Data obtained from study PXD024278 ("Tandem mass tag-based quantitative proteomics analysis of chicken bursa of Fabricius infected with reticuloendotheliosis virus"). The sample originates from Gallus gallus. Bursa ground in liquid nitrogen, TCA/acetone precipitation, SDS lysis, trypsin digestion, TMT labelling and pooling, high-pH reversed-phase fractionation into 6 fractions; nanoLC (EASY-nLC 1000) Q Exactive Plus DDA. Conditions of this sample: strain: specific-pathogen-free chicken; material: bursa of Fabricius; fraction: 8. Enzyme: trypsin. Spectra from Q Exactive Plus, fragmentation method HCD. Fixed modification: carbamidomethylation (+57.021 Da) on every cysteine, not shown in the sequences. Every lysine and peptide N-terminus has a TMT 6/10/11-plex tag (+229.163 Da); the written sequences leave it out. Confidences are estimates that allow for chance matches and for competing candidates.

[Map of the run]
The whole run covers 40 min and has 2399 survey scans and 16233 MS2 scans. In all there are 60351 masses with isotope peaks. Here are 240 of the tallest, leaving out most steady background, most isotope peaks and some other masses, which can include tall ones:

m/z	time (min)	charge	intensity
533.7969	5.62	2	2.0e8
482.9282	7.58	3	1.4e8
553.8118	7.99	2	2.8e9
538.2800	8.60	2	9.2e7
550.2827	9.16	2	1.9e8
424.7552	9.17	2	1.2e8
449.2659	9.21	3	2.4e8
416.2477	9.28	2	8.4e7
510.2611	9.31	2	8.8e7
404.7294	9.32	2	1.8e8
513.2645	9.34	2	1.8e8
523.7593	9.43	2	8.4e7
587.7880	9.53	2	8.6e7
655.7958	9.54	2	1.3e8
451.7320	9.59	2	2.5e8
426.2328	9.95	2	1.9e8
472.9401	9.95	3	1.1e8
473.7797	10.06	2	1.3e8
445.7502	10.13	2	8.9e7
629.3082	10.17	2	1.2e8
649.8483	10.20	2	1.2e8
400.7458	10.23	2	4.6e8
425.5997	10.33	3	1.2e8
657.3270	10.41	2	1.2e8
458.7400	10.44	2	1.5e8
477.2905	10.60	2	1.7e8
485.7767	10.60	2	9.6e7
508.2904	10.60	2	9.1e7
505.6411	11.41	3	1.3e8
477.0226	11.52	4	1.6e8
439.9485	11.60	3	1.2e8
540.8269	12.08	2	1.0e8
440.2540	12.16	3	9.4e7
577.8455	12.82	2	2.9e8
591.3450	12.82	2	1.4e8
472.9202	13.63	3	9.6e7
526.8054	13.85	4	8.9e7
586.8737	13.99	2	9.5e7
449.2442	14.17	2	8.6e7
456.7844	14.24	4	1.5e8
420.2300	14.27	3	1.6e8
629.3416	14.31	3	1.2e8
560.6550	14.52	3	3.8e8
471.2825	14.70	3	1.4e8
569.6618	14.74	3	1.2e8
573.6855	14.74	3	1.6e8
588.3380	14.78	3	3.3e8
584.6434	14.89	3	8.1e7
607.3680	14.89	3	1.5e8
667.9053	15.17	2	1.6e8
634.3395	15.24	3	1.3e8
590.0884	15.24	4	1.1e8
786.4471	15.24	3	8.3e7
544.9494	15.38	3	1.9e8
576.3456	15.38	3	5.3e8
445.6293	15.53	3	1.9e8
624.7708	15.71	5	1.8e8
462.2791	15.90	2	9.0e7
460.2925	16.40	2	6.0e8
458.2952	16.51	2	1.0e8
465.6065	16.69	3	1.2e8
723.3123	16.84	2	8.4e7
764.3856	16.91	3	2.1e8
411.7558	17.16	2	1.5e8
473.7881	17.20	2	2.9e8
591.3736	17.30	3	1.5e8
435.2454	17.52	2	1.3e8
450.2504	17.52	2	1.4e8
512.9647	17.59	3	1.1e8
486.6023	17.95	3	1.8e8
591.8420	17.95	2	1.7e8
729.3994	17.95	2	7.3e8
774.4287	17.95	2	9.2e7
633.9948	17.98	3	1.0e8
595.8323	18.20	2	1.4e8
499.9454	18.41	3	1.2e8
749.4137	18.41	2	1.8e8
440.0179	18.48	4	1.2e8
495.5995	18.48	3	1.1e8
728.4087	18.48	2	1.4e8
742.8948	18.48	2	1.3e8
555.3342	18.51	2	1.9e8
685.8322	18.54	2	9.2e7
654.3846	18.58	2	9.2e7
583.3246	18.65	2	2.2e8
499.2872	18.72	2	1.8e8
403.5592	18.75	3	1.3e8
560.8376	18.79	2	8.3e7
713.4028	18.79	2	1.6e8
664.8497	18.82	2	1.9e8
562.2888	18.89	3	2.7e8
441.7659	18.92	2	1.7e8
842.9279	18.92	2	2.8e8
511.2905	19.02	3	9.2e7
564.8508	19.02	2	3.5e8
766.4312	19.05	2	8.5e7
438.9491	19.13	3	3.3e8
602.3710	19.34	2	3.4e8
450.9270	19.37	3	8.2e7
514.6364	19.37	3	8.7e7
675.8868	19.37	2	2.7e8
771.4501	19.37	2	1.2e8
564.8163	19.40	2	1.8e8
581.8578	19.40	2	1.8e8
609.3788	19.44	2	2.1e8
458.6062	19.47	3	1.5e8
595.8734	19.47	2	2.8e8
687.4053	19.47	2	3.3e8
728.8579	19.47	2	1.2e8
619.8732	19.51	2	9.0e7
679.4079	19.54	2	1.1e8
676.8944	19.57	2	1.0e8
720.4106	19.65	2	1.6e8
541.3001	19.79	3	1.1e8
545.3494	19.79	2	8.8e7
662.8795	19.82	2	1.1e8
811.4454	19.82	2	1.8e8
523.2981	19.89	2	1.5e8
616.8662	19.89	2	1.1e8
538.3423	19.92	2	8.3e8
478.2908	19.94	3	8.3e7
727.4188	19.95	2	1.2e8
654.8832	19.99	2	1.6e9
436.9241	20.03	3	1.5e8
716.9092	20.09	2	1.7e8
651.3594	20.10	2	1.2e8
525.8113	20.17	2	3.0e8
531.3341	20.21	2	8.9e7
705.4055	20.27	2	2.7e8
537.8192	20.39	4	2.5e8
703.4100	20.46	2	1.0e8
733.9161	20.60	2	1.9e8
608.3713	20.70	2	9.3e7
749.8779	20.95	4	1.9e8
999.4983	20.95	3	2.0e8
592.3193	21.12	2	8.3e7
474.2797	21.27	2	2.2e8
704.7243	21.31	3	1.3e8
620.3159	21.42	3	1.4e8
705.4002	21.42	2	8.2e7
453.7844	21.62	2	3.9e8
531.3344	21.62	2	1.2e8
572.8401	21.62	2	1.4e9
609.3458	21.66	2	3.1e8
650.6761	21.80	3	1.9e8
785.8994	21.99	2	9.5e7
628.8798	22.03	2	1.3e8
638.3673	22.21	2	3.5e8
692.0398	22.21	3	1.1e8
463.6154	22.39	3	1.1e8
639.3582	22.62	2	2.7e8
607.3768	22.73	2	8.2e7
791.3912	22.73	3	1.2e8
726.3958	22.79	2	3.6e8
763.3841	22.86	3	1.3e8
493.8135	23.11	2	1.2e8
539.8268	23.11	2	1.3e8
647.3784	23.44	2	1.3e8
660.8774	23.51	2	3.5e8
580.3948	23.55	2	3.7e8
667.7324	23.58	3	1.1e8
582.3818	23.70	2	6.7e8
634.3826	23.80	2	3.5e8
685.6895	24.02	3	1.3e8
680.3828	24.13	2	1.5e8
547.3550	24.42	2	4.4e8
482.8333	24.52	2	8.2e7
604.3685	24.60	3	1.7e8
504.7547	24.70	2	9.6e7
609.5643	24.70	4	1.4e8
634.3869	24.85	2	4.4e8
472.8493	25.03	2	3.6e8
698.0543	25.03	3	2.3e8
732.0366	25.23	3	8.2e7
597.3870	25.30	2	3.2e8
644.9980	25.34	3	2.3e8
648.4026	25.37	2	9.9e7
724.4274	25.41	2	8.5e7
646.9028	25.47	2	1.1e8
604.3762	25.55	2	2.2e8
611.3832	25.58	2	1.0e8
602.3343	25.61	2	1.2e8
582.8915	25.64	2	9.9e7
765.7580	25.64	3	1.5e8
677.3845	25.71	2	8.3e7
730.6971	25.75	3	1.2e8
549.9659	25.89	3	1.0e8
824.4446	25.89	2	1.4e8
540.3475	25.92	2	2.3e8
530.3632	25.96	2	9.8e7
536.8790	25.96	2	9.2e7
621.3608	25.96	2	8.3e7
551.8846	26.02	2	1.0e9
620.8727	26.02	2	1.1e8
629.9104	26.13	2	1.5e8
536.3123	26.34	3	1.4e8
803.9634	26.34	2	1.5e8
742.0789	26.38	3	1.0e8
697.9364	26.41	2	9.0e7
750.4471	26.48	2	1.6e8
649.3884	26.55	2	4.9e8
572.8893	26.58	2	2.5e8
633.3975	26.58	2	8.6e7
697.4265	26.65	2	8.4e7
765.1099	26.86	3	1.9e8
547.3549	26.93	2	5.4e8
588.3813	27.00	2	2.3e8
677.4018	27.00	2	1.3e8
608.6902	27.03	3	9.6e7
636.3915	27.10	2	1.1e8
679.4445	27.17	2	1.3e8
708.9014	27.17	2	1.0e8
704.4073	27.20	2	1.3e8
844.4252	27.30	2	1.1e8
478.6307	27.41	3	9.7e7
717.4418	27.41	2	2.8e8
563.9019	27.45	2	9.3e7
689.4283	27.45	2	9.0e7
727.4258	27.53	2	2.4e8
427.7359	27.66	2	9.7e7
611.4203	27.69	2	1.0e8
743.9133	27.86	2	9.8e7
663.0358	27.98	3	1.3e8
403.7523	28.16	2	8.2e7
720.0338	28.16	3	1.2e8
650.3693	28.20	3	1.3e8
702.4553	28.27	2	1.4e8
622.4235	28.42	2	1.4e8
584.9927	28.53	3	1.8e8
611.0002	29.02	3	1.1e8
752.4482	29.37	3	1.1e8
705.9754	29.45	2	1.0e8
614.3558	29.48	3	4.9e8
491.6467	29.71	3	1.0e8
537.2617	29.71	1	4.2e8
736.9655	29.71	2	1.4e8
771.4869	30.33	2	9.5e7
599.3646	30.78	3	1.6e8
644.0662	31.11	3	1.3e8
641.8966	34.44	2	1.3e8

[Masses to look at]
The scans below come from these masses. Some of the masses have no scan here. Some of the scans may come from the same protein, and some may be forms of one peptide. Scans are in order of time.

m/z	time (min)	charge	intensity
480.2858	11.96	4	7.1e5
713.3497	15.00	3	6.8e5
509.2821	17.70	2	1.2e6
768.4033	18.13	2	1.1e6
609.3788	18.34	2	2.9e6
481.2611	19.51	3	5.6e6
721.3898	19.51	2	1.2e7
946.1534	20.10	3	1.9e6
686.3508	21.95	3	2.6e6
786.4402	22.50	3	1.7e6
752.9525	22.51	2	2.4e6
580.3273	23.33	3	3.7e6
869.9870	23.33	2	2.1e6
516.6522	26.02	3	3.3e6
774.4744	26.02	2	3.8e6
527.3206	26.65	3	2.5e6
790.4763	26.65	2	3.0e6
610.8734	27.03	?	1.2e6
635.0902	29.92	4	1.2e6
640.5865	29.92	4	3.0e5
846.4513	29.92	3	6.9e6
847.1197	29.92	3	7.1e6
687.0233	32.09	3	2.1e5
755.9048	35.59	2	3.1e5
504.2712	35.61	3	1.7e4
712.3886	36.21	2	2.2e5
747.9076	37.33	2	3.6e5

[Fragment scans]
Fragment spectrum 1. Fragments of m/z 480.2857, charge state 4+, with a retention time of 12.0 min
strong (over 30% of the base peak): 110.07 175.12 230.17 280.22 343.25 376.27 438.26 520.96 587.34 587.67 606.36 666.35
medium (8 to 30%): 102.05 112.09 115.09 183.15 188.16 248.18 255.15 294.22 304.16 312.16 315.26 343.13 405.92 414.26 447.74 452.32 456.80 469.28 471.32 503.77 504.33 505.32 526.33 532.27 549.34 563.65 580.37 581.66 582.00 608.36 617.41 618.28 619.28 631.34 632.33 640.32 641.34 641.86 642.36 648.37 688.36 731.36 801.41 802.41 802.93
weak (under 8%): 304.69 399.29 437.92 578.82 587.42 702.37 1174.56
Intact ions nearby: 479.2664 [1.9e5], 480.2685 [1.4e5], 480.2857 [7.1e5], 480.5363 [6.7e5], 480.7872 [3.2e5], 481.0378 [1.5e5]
Fragment ions: y1 at 376.27, y2 at 505.32, y3 at 606.36, y6++ at 503.77, y9++ at 666.35, b1 at 587.42, b1++ at 294.22, b3++ at 399.29, b4++ at 456.80, b7+++ at 438.26, b5-NH3++ at 526.33, b7-NH3++ at 648.37, immonium E at 102.05, immonium R-NH3 at 112.09, intact tag at 230.17
Best match: KPLDREDTEK, probability 0.99
Protein: FAT atypical cadherin 2 (FAT2, A0A8V0YP25)

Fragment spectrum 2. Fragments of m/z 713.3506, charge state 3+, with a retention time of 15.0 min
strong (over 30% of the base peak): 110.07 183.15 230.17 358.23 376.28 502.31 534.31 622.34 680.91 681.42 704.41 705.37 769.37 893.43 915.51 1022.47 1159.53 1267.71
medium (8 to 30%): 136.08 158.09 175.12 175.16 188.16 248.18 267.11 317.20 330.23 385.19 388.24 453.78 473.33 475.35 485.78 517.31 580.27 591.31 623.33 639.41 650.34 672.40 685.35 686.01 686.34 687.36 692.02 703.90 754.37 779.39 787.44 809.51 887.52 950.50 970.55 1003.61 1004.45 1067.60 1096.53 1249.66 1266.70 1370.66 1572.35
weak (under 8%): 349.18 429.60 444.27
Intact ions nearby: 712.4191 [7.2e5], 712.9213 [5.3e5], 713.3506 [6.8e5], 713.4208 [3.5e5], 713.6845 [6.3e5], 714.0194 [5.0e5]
Fragment ions: y1 at 175.12, y3 at 349.18, y6 at 650.34, y7 at 779.39, y8 at 893.43, y9 at 1022.47, y10 at 1159.53, y10++ at 580.27, y12++ at 685.35, b4 at 622.34, b5 at 769.37, y1-NH3 at 158.09, y9-H2O at 1004.45, b5-CH4SO at 705.37, b7-CH4SO at 915.51, prec-CH4SO+++ at 692.02, immonium H at 110.07, intact tag at 230.17
Best match: TFSGM[+15.9949]PIHENETSISSR, probability 0.99
Protein: Cytoskeleton associated protein 2 (CKAP2, A0A8V0XFY2)

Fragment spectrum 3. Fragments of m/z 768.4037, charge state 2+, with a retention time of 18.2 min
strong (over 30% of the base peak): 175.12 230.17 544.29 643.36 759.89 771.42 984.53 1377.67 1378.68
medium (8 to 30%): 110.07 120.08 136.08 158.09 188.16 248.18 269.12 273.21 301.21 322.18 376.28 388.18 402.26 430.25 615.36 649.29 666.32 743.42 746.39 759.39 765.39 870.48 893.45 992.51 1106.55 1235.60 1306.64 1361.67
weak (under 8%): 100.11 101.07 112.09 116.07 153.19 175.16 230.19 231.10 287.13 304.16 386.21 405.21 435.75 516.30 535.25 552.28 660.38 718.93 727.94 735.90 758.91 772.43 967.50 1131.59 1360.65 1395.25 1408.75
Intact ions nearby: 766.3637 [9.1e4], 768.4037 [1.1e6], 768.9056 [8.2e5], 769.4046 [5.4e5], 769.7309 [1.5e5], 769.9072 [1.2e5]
Fragment ions: y1 at 175.12, y2 at 304.16, y3 at 405.21, y4 at 552.28, y5 at 666.32, y6 at 765.39, y7 at 893.45, y8 at 992.51, y9 at 1106.55, y10 at 1235.60, b1 at 301.21, b2 at 430.25, b3 at 544.29, b4 at 643.36, b5 at 771.42, b6 at 870.48, b7 at 984.53, b8 at 1131.59, y1-NH3 at 158.09, y2-NH3 at 287.13, y3-NH3 at 388.18, y4-NH3 at 535.25, y5-NH3 at 649.29, b7-NH3 at 967.50, a1 at 273.21, a2 at 402.26, a3 at 516.30, a4 at 615.36, a5 at 743.42, prec-H2O++ at 759.39, prec-NH3++ at 759.89, internal TE at 231.10, immonium Q at 101.07, immonium R-NH3 at 112.09, immonium F at 120.08, intact tag at 230.17
Best match: AENVQVNFTER, probability 0.99
Protein: Calcyclin-binding protein (CACYBP, A0A8V0YGN9)

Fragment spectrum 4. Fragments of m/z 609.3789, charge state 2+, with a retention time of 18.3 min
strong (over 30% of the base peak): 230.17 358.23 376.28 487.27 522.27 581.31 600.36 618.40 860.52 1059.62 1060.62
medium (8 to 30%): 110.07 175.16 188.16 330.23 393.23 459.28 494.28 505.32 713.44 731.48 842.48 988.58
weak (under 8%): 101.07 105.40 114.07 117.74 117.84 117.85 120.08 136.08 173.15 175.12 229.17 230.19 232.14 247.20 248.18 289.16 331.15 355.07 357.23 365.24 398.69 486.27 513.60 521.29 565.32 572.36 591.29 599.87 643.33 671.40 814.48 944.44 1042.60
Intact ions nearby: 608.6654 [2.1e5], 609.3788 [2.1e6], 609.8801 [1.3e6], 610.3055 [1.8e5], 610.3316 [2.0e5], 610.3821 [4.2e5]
Fragment ions: y1 at 376.28, y2 at 505.32, y3 at 618.40, y4 at 731.48, y6++ at 459.28, b3 at 487.27, b4 at 600.36, b5 at 713.44, b6 at 842.48, intact tag at 230.17
Best match: ADALLEK, probability 0.55
Protein: ALF transcription elongation factor 2 (A0A8V0YCN8), if the peptide is right

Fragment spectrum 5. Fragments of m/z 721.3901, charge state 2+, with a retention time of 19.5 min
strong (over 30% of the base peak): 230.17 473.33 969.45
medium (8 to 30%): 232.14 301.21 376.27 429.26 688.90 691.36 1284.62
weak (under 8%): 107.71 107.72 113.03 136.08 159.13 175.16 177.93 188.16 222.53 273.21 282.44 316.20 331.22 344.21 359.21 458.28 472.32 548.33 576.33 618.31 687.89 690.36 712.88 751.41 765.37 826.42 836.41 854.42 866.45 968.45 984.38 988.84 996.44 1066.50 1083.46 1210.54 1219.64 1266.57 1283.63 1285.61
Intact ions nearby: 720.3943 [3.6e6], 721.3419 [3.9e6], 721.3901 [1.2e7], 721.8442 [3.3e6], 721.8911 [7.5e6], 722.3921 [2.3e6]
Fragment ions: y1 at 376.27, y2 at 473.33, y4 at 751.41, y5 at 866.45, b1 at 301.21, b2 at 429.26, b3 at 576.33, b4 at 691.36, b5 at 854.42, b6 at 969.45, b7 at 1066.50, b5-H2O at 836.41, a1 at 273.21, a3 at 548.33, immonium Y at 136.08, intact tag at 230.17
Best match: AQFDYDPK, probability 0.99
Protein: 55 kDa erythrocyte membrane protein (MPP1, Q5ZJ00)
Further peaks fit a co-eluting peptide: EVCFACVDGR (2+, m/z 721.34): y2 at 232.14, b2 at 458.28, b3 at 618.31, b4 at 765.37, b6 at 996.44, y9 at 1083.46, b8 at 1210.54

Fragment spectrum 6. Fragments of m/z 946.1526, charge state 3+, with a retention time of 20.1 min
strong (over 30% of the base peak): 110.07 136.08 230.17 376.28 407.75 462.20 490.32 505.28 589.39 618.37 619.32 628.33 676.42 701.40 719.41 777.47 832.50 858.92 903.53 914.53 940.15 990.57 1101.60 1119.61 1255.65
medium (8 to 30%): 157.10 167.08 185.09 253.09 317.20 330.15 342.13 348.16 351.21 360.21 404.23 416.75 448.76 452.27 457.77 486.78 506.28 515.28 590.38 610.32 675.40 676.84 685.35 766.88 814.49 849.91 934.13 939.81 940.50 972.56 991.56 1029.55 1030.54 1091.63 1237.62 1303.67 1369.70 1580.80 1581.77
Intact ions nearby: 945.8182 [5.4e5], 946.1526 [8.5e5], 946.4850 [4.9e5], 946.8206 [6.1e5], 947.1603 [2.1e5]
Fragment ions: y1 at 376.28, y2 at 490.32, y3 at 589.39, y4 at 676.42, y5 at 777.47, y6 at 914.53, y6++ at 457.77, y7 at 1029.55, y7++ at 515.28, y9 at 1255.65, y9++ at 628.33, y10 at 1369.70, y10++ at 685.35, y11++ at 766.88, y13++ at 858.92, b1 at 317.20, b2 at 404.23, b3 at 505.28, b4 at 618.37, b5 at 719.41, b6 at 832.50, b7 at 903.53, b8 at 990.57, b9 at 1119.61, b13 at 1580.80, y6-H2O++ at 448.76, y7-H2O++ at 506.28, y9-H2O++ at 619.32, y10-NH3++ at 676.84, y13-H2O++ at 849.91, b5-H2O at 701.40, b6-H2O at 814.49, b8-H2O at 972.56, b9-H2O at 1101.60, a4 at 590.38, prec-H2O+++ at 939.81, prec-NH3+++ at 940.15, internal PS-CO at 157.10, internal PS-H2O at 167.08, internal PS at 185.09, internal DH at 253.09, internal PSY-H2O at 330.15, internal PED at 342.13, internal PSY at 348.16, internal PSYN at 462.20, immonium H at 110.07, immonium Y at 136.08, intact tag at 230.17
Best match: SSTITLASEPSYNPEDHTSVNK at M+1, probability 0.99
Protein: Cytoskeleton associated protein 2 (CKAP2, A0A8V0XFY2)

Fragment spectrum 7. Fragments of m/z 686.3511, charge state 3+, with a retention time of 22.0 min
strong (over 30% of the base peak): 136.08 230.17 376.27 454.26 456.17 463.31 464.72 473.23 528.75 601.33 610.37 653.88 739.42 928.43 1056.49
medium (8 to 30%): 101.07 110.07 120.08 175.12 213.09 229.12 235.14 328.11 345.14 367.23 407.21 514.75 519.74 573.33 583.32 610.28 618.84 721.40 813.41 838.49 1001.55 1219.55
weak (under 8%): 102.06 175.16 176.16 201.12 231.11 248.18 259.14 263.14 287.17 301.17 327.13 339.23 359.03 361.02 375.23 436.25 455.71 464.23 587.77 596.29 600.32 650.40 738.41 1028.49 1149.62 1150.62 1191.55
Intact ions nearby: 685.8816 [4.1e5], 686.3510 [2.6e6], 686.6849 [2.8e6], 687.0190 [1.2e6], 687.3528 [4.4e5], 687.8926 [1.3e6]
Fragment ions: y1 at 376.27, y2 at 463.31, y3 at 610.37, y4 at 739.42, y5 at 838.49, y6 at 1001.55, b1 at 367.23, b2 at 454.26, b3 at 601.33, b3++ at 301.17, b5 at 813.41, b5++ at 407.21, b6 at 928.43, b6++ at 464.72, b7 at 1056.49, b7++ at 528.75, b8 at 1219.55, b8++ at 610.28, y4-H2O at 721.40, b2-H2O at 436.25, b3-H2O at 583.32, b6-H2O++ at 455.71, b7-H2O++ at 519.74, a1 at 339.23, a3 at 573.33, a7 at 1028.49, internal VE-CO at 201.12, internal PD at 213.09, internal VE at 229.12, internal YV-CO at 235.14, internal YV at 263.14, internal PDD at 328.11, internal PDDQ at 456.17, immonium Q at 101.07, immonium E at 102.06, immonium H at 110.07, immonium F at 120.08, immonium Y at 136.08, intact tag at 230.17
Best match: HSFPDDQYVEFSK, probability 0.99
Protein: DDB1- and CUL4-associated factor 1 (DCAF1, A0A8V1A7P9)

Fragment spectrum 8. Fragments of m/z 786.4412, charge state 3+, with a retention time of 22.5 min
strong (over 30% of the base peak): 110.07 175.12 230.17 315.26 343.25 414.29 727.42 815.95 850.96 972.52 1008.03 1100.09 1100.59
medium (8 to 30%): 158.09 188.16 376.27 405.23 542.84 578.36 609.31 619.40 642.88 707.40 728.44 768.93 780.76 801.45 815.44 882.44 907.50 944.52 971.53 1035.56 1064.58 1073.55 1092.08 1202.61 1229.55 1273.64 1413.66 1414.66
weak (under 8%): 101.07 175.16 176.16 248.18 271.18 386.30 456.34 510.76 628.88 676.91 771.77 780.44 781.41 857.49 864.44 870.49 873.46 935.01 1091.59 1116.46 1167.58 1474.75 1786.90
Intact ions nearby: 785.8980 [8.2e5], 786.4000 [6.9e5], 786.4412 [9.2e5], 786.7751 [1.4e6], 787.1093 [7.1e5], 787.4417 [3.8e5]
Fragment ions: y1 at 175.12, y6 at 728.44, y7 at 857.49, y8 at 944.52, y9 at 1073.55, y11 at 1273.64, y12++ at 815.95, y13++ at 873.46, y15++ at 972.52, y16++ at 1008.03, b1 at 343.25, b2 at 414.29, b5 at 727.42, b6++ at 542.84, b7++ at 578.36, b8++ at 642.88, b9++ at 707.40, b11++ at 815.44, b12++ at 850.96, b13++ at 907.50, b14++ at 971.53, b15++ at 1035.56, y1-NH3 at 158.09, y2-NH3 at 271.18, a1 at 315.26, a2 at 386.30, prec-H2O+++ at 780.44, prec-NH3+++ at 780.76, immonium Q at 101.07, intact tag at 230.17
Best match: IAPTDKAEESEALQQLR, probability 0.99
Protein: 55 kDa erythrocyte membrane protein (MPP1, Q5ZJ00)

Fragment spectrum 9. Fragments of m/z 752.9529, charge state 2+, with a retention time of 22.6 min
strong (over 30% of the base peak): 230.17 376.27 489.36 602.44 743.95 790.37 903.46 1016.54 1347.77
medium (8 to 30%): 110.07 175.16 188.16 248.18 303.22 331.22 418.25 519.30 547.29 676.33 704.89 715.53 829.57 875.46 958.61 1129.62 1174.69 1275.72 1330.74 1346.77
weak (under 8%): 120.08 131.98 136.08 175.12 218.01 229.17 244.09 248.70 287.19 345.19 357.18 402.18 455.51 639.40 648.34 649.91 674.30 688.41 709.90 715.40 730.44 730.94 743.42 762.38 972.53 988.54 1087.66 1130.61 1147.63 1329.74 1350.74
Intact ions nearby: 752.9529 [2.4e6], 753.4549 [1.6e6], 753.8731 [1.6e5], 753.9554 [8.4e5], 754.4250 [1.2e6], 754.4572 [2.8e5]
Fragment ions: y1 at 376.27, y2 at 489.36, y3 at 602.44, y4 at 715.53, y5 at 829.57, y6 at 958.61, y7 at 1087.66, y8 at 1174.69, b1 at 331.22, b2 at 418.25, b3 at 547.29, b4 at 676.33, b5 at 790.37, b6 at 903.46, b7 at 1016.54, b8 at 1129.62, a1 at 303.22, a3 at 519.30, a4 at 648.34, a5 at 762.38, a6 at 875.46, prec-H2O++ at 743.95, internal EN at 244.09, internal ENI at 357.18, intact tag at 230.17
Best match: TSEENIILK, probability 0.99
Protein: Cytoskeleton associated protein 2 (CKAP2, A0A8V0XFY2)

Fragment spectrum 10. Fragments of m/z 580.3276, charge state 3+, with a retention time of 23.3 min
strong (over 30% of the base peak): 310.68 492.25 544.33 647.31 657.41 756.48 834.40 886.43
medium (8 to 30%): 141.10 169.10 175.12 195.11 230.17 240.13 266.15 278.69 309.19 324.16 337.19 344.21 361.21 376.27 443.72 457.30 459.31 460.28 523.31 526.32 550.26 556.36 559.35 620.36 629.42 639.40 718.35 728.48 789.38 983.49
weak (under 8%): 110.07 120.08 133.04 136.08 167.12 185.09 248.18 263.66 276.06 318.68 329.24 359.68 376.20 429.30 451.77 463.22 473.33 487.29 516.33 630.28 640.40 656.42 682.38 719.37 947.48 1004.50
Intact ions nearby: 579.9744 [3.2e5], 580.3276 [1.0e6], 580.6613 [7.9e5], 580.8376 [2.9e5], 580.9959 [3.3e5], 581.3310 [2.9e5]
Fragment ions: y1 at 175.12, y4 at 376.20, y5 at 463.22, y6 at 550.26, y7 at 647.31, y7++ at 324.16, y8 at 718.35, y8++ at 359.68, y9 at 789.38, y10 at 886.43, y10++ at 443.72, y11 at 983.49, y11++ at 492.25, b1 at 344.21, b2 at 457.30, b3 at 544.33, b4 at 657.41, b5 at 756.48, y7-NH3 at 630.28, b3-H2O at 526.32, b4-H2O at 639.40, a2 at 429.30, a3 at 516.33, a4 at 629.42, a5 at 728.48, internal PA-CO at 141.10, internal PP-CO at 167.12, internal PA at 169.10, internal PS at 185.09, internal PP at 195.11, internal PAA at 240.13, internal PPA at 266.15, internal PPAA at 337.19, intact tag at 230.17
Best match: NLSLVPPAAPSSGSGR, probability 0.99
Protein: WAS/WASL interacting protein family member 1 (WIPF1, A0A8V0ZWC2)

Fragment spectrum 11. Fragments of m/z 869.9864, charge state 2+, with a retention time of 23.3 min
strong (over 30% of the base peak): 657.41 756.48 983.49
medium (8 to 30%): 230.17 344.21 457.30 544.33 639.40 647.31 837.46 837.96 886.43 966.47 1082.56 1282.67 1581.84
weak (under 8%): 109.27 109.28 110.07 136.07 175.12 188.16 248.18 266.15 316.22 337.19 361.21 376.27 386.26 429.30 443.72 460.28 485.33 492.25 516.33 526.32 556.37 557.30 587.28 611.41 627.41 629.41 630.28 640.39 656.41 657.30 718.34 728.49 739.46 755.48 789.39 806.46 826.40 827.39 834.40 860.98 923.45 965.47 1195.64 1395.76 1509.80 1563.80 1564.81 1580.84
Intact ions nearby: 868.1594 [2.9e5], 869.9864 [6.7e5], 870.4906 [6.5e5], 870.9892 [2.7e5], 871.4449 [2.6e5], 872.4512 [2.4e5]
Same neutral mass as scan 10, in a different charge state and at about the same time. Recurring here: that scan's y1, y7, y8, y9, y10, y10++, y11 and y11++.
Fragment ions: y1 at 175.12, y7 at 647.31, y8 at 718.34, y9 at 789.39, y10 at 886.43, y10++ at 443.72, y11 at 983.49, y11++ at 492.25, y12 at 1082.56, y13 at 1195.64, y14 at 1282.67, y15 at 1395.76, b1 at 344.21, b2 at 457.30, b3 at 544.33, b4 at 657.41, b5 at 756.48, y7-NH3 at 630.28, y11-H2O at 965.47, y11-NH3 at 966.47, b3-H2O at 526.32, b4-H2O at 639.40, b5-NH3 at 739.46, a1 at 316.22, a2 at 429.30, a3 at 516.33, a4 at 629.41, a5 at 728.49, prec-H2O++ at 860.98, internal PPA at 266.15, internal PPAA at 337.19, intact tag at 230.17
Best match: NLSLVPPAAPSSGSGR, probability 0.99
Protein: WAS/WASL interacting protein family member 1 (WIPF1, A0A8V0ZWC2)

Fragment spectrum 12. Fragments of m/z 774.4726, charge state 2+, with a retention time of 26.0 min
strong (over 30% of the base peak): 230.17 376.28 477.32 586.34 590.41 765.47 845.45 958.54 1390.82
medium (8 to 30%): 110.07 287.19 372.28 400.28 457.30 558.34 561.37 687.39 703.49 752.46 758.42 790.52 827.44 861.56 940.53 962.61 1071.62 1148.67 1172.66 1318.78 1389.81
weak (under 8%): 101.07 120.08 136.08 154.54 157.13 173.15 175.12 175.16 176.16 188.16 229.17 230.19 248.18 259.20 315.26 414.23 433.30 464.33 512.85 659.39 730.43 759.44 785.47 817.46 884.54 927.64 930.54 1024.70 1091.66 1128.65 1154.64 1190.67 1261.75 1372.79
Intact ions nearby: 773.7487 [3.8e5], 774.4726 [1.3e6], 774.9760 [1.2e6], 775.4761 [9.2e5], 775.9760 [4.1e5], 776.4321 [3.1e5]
Fragment ions: y1 at 376.28, y2 at 477.32, y3 at 590.41, y4 at 703.49, y5 at 790.52, y6 at 861.56, y7 at 962.61, y8 at 1091.66, y9 at 1148.67, y10 at 1261.75, b1 at 287.19, b2 at 400.28, b3 at 457.30, b4 at 586.34, b5 at 687.39, b6 at 758.42, b7 at 845.45, b8 at 958.54, b9 at 1071.62, b10 at 1172.66, b7-H2O at 827.44, b8-H2O at 940.53, a1 at 259.20, a2 at 372.28, a4 at 558.34, a5 at 659.39, a6 at 730.43, a7 at 817.46, a8 at 930.54, prec-H2O++ at 765.47, intact tag at 230.17
Best match: GLGETASILTK, probability 0.99
Protein: DDB1- and CUL4-associated factor 1 (DCAF1, A0A8V1A7P9)

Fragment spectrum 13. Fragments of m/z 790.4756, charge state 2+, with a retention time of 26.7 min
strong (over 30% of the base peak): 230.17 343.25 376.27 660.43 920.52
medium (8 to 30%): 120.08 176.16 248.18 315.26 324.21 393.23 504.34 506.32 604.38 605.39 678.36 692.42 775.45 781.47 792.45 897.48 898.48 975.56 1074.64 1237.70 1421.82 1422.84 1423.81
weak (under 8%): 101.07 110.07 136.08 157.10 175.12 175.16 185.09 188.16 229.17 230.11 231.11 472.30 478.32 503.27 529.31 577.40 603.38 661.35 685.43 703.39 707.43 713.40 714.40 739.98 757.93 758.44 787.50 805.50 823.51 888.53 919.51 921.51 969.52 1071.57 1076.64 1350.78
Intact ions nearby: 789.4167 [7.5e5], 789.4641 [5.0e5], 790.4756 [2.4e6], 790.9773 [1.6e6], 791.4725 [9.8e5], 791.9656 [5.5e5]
Fragment ions: y1 at 376.27, y2 at 504.34, y4 at 660.43, y5 at 775.45, y6 at 888.53, y7 at 975.56, y8 at 1074.64, y9 at 1237.70, b1 at 343.25, b2 at 506.32, b3 at 605.39, b4 at 692.42, b5 at 805.50, b6 at 920.52, b8 at 1076.64, y5-NH3 at 758.44, y8-NH3++ at 529.31, b5-H2O at 787.50, a1 at 315.26, a2 at 478.32, a3 at 577.40, prec-H2O++ at 781.47, internal GV at 157.10, immonium Q at 101.07, immonium Y at 136.08, intact tag at 230.17
Best match: IYVSLN[+0.9840]GVQK, probability 0.99
Protein: Calcyclin-binding protein (CACYBP, A0A8V0YGN9)

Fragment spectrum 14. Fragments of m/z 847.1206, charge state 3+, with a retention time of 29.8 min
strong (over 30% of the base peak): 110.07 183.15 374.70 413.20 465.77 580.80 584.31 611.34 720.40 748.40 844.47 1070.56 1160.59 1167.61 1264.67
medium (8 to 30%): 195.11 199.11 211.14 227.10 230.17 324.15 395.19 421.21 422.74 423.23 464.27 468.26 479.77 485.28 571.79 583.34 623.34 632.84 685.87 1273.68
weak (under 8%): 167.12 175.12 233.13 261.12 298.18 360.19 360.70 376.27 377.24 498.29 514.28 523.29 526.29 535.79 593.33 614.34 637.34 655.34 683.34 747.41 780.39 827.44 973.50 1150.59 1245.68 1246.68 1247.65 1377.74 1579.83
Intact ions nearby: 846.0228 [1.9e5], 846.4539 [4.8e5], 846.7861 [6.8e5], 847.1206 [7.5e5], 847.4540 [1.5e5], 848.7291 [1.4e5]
Fragment ions: y1 at 175.12, y4 at 485.28, y6 at 747.41, y7 at 844.47, y7++ at 422.74, y8 at 973.50, y9 at 1070.56, y9++ at 535.79, y10 at 1167.61, y10++ at 584.31, y11 at 1264.67, y11++ at 632.84, y12 at 1377.74, b1 at 377.24, b2 at 464.27, b3 at 611.34, b4 at 748.40, b4++ at 374.70, b5++ at 423.23, b6++ at 479.77, b7++ at 523.29, b8 at 1160.59, b8++ at 580.80, b9 at 1273.68, b9++ at 637.34, b10++ at 685.87, y4-NH3 at 468.26, y10-NH3 at 1150.59, y11-NH3 at 1247.65, b3-H2O at 593.33, b5-H2O at 827.44, b7-H2O++ at 514.28, b8-H2O++ at 571.79, a3 at 583.34, a4 at 720.40, a9 at 1245.68, internal PP-CO at 167.12, internal PI-CO at 183.15, internal PP at 195.11, internal PE-CO at 199.11, internal PI at 211.14, internal PE at 227.10, internal PY-CO at 233.13, internal PY at 261.12, internal PIS at 298.18, internal PPE at 324.15, internal PYV at 360.19, internal PISD at 413.20, internal PPPE at 421.21, internal PISDL at 526.29, internal PISDLP at 623.34, internal PPEPYV at 683.34, immonium H at 110.07, intact tag at 230.17, a9 isotope at 1246.68
Best match: FSFHPISDLPPPEPYVPVNR at M+2, probability 0.99
Protein: WAS/WASL interacting protein family member 1 (WIPF1, A0A8V0ZWC2)

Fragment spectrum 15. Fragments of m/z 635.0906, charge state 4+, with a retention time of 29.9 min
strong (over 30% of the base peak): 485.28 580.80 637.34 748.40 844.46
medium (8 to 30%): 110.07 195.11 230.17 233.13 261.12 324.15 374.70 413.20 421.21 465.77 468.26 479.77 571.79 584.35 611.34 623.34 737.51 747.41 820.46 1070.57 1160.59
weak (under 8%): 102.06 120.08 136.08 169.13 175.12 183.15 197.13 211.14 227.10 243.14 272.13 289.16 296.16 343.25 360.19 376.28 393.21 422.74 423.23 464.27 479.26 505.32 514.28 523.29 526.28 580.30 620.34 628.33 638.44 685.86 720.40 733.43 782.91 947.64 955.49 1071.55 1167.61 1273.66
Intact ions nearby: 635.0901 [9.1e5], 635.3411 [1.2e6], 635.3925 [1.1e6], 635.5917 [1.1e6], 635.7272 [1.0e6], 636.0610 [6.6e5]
Fragment ions: y1 at 175.12, y2 at 289.16, y4 at 485.28, y4++ at 243.14, y5 at 584.35, y6 at 747.41, y7 at 844.46, y7++ at 422.74, y9 at 1070.57, y10 at 1167.61, b2 at 464.27, b3 at 611.34, b4 at 748.40, b4++ at 374.70, b5++ at 423.23, b6++ at 479.77, b7++ at 523.29, b8 at 1160.59, b8++ at 580.80, b9++ at 637.34, b10++ at 685.86, y2-NH3 at 272.13, y4-NH3 at 468.26, y8-H2O at 955.49, b7-H2O++ at 514.28, b8-H2O++ at 571.79, b9-H2O++ at 628.33, a4 at 720.40, internal VP-CO at 169.13, internal PI-CO at 183.15, internal PP at 195.11, internal VP at 197.13, internal PI at 211.14, internal PE at 227.10, internal PY-CO at 233.13, internal PY at 261.12, internal PPE at 324.15, internal PYV at 360.19, internal PISD at 413.20, internal PPPE at 421.21, internal PISDL at 526.28, immonium E at 102.06, immonium H at 110.07, immonium F at 120.08, immonium Y at 136.08, intact tag at 230.17
Best match: FSFHPISDLPPPEPYVPVNR, probability 0.99
Protein: WAS/WASL interacting protein family member 1 (WIPF1, A0A8V0ZWC2)
Further peaks fit a co-eluting peptide: LPVVVPLHSLDEK (3+, m/z 635.39): y1 at 376.28, y2 at 505.32, y3 at 620.34, b4 at 638.44, y4 at 733.43, b5 at 737.51, y5 at 820.46

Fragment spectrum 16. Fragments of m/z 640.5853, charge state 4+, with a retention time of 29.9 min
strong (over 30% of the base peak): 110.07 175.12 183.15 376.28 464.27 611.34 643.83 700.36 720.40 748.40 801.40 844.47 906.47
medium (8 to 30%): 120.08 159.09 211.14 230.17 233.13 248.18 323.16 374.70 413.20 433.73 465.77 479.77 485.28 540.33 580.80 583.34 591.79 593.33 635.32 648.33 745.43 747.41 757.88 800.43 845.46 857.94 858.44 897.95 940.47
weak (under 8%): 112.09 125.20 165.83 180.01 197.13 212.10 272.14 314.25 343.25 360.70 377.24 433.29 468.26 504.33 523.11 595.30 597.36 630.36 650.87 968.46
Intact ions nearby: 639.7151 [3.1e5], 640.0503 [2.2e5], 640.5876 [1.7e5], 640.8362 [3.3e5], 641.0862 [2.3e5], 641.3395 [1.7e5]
Relative to scan 15, this peptide measures about 21.98 Da heavier. Shared peaks include scan 15's b4, b4++, b6++, b8++, y1, y4, y6 and y7.
Fragment ions: y1 at 175.12, y4 at 485.28, y6 at 747.41, y7 at 844.47, y10++ at 595.30, y11++ at 643.83, y12++ at 700.36, y13++ at 757.88, y14++ at 801.40, y15++ at 857.94, y16++ at 906.47, b1 at 377.24, b2 at 464.27, b3 at 611.34, b4 at 748.40, b4++ at 374.70, b5 at 845.46, b6++ at 479.77, b8++ at 580.80, b13++ at 858.44, y2-NH3 at 272.14, y4-NH3 at 468.26, y11-NH3++ at 635.32, b3-H2O at 593.33, b14-H2O++ at 897.95, a3 at 583.34, a4 at 720.40, internal PI-CO at 183.15, internal VP at 197.13, internal PI at 211.14, internal PISD at 413.20, immonium H at 110.07, immonium R-NH3 at 112.09, immonium F at 120.08, intact tag at 230.17
Best match: FSFHPISDLPPPEPYVPVNR + a sodium ion in place of a proton (+21.982 Da) (site open), probability 0.90
Protein: WAS/WASL interacting protein family member 1 (WIPF1, A0A8V0ZWC2)

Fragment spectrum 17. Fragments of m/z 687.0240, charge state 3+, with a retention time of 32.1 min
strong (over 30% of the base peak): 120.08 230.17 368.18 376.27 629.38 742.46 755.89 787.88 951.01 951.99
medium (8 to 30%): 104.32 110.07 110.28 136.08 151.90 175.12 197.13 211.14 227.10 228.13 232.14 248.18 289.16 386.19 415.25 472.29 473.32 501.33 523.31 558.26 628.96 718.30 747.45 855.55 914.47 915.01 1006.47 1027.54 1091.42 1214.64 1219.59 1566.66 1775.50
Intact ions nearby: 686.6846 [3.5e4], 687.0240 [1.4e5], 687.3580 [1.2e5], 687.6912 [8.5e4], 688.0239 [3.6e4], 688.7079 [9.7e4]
Fragment ions: y1 at 175.12, y2 at 289.16, y5 at 558.26, y6 at 718.30, y9 at 1091.42, b3 at 501.33, b4 at 629.38, b5 at 742.46, b6 at 855.55, a3 at 473.32, intact tag at 230.17
Best match: SALQIIINCVCGPDNR, probability 0.90
Protein: DDB1- and CUL4-associated factor 1 (DCAF1, A0A8V1A7P9)

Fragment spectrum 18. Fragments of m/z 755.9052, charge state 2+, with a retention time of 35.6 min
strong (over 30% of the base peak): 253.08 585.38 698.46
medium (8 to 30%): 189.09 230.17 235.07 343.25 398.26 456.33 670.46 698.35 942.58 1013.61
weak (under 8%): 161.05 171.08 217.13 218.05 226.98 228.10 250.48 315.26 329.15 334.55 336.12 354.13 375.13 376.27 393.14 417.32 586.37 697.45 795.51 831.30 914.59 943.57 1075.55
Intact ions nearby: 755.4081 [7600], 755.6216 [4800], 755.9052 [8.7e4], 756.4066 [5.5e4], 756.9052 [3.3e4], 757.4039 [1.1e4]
Fragment ions: y2 at 253.08, y3 at 354.13, b1 at 343.25, b2 at 456.33, b3 at 585.38, b4 at 698.46, b5 at 795.51, b6 at 942.58, b7 at 1013.61, y2-CH4SO at 189.09, y2-H2O at 235.07, y3-H2O at 336.12, y4-H2O at 393.14, a1 at 315.26, a4 at 670.46, a6 at 914.59, intact tag at 230.17
Best match: ILELPFASGTM[+15.9949]S, probability 0.99
Protein: Ovalbumin (SERPINB14, P01012)

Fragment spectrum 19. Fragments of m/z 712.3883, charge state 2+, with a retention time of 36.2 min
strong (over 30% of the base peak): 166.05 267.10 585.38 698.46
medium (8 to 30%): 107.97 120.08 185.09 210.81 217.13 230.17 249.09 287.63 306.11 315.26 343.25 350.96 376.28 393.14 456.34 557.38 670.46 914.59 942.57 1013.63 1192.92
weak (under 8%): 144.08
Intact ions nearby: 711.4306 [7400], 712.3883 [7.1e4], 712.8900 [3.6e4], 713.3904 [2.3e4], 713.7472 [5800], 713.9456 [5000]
Against scan 18, the neutral mass is about 87.03 Da lighter. The peaks in common include that scan's b1, b2, b3, b4 and b6. Shifted by that mass: that scan's y2 to 166.05 (y1 here), y3 to 267.10 (y2 here).
Fragment ions: y1 at 166.05, y2 at 267.10, b1 at 343.25, b2 at 456.34, b3 at 585.38, b4 at 698.46, b6 at 942.57, y2-H2O at 249.09, y3-H2O at 306.11, y4-H2O at 393.14, a1 at 315.26, a3 at 557.38, a4 at 670.46, a6 at 914.59, immonium F at 120.08, intact tag at 230.17
Best match: ILELPFASGTM[+15.9949], probability 0.99
Protein: Ovalbumin (SERPINB14, P01012)

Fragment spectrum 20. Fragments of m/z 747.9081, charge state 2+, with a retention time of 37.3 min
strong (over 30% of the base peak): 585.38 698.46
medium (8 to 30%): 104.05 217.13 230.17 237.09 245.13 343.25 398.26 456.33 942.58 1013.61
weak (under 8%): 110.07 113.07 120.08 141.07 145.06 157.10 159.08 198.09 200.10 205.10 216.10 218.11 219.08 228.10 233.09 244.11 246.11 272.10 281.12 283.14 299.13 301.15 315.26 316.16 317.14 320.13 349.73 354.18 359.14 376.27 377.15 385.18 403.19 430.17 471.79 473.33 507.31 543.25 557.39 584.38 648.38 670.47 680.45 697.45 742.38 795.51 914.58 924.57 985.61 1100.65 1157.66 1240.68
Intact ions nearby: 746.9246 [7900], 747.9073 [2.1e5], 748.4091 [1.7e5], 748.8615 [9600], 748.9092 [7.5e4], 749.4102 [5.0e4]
Compared with scan 18, this peptide measures about 15.99 Da lighter. Recurring here: scan 18's b1, b2, b3, b4, b5, b6 and b7. Shifted by that mass: that scan's y2 to 237.09.
Fragment ions: y2 at 237.09, b1 at 343.25, b2 at 456.33, b3 at 585.38, b4 at 698.46, b5 at 795.51, b6 at 942.58, b7 at 1013.61, b8 at 1100.65, b9 at 1157.66, y2-H2O at 219.08, y3-H2O at 320.13, y4-H2O at 377.15, b4-H2O at 680.45, b6-H2O at 924.57, a1 at 315.26, a3 at 557.39, a4 at 670.47, a6 at 914.58, a7 at 985.61, internal AS-H2O at 141.07, internal SG at 145.06, internal AS at 159.08, internal ASG-H2O at 198.09, internal TM-CO at 205.10, internal ASG at 216.10, internal PF-CO at 217.13, internal SGT-H2O at 228.10, internal TM at 233.09, internal PF at 245.13, internal SGT at 246.11, internal PFA at 316.16, internal ASGT at 317.14, internal PFAS at 403.19, immonium M at 104.05, immonium F at 120.08, intact tag at 230.17
Best match: ILELPFASGTMS, probability 0.99
Protein: Ovalbumin (SERPINB14, P01012)

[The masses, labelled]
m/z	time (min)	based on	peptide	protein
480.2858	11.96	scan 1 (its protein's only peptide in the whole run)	KPLDREDTEK	FAT2 (rests on one peptide)
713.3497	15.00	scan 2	TFSGM[+15.9949]PIHENETSISSR	CKAP2
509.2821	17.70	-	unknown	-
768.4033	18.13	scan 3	AENVQVNFTER	CACYBP
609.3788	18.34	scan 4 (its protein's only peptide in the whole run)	ADALLEK (uncertain)	ALF transcription elongation factor 2 (A0A8V0YCN8), if the peptide is right (rests on one peptide)
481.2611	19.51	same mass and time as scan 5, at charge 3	AQFDYDPK	MPP1
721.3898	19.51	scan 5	AQFDYDPK	MPP1
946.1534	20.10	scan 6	SSTITLASEPSYNPEDHTSVNK at M+1	CKAP2
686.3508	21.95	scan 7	HSFPDDQYVEFSK	DCAF1
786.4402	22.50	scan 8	IAPTDKAEESEALQQLR	MPP1
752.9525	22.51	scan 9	TSEENIILK	CKAP2
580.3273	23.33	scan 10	NLSLVPPAAPSSGSGR	WIPF1
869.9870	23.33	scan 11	NLSLVPPAAPSSGSGR	WIPF1
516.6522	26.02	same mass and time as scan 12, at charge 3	GLGETASILTK	DCAF1
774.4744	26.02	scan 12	GLGETASILTK	DCAF1
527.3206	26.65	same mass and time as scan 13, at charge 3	IYVSLN[+0.9840]GVQK	CACYBP
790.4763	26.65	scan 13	IYVSLN[+0.9840]GVQK	CACYBP
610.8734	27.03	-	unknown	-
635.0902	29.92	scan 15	FSFHPISDLPPPEPYVPVNR	WIPF1
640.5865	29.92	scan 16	FSFHPISDLPPPEPYVPVNR + a sodium ion in place of a proton (+21.982 Da) (site open)	WIPF1
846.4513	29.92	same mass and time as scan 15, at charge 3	FSFHPISDLPPPEPYVPVNR	WIPF1
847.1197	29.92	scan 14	FSFHPISDLPPPEPYVPVNR at M+2	WIPF1
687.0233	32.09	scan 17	SALQIIINCVCGPDNR	DCAF1
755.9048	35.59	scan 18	ILELPFASGTM[+15.9949]S	SERPINB14
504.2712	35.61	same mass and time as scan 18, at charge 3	ILELPFASGTM[+15.9949]S	SERPINB14
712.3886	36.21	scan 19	ILELPFASGTM[+15.9949]	SERPINB14
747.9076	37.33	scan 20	ILELPFASGTMS	SERPINB14

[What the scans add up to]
- Scans 2, 6 and 9: 3 peptides of Cytoskeleton associated protein 2 (CKAP2, A0A8V0XFY2). These scans cover residues 277-293 and 333-363 of its 936 residues.
- Scans 3 and 13: 2 peptides of Calcyclin-binding protein (CACYBP, A0A8V0YGN9). These scans cover residues 128-137 and 140-150 of its 267 residues.
- Scans 5 and 8: 2 peptides of 55 kDa erythrocyte membrane protein (MPP1, Q5ZJ00). These scans cover residues 167-174 and 402-418 of its 468 residues.
- Scans 7, 12 and 17: 3 peptides of DDB1- and CUL4-associated factor 1 (DCAF1, A0A8V1A7P9). These scans cover residues 677-692, 859-869 and 1170-1182 of its 1496 residues.
- Scans 10, 11, 14, 15 and 16: 2 peptides of WAS/WASL interacting protein family member 1 (WIPF1, A0A8V0ZWC2). These scans cover residues 313-328 and 429-448 of its 505 residues.
- Scans 18, 19 and 20: 2 peptides of Ovalbumin (SERPINB14, P01012). These scans cover residues 230-241 of its 386 residues.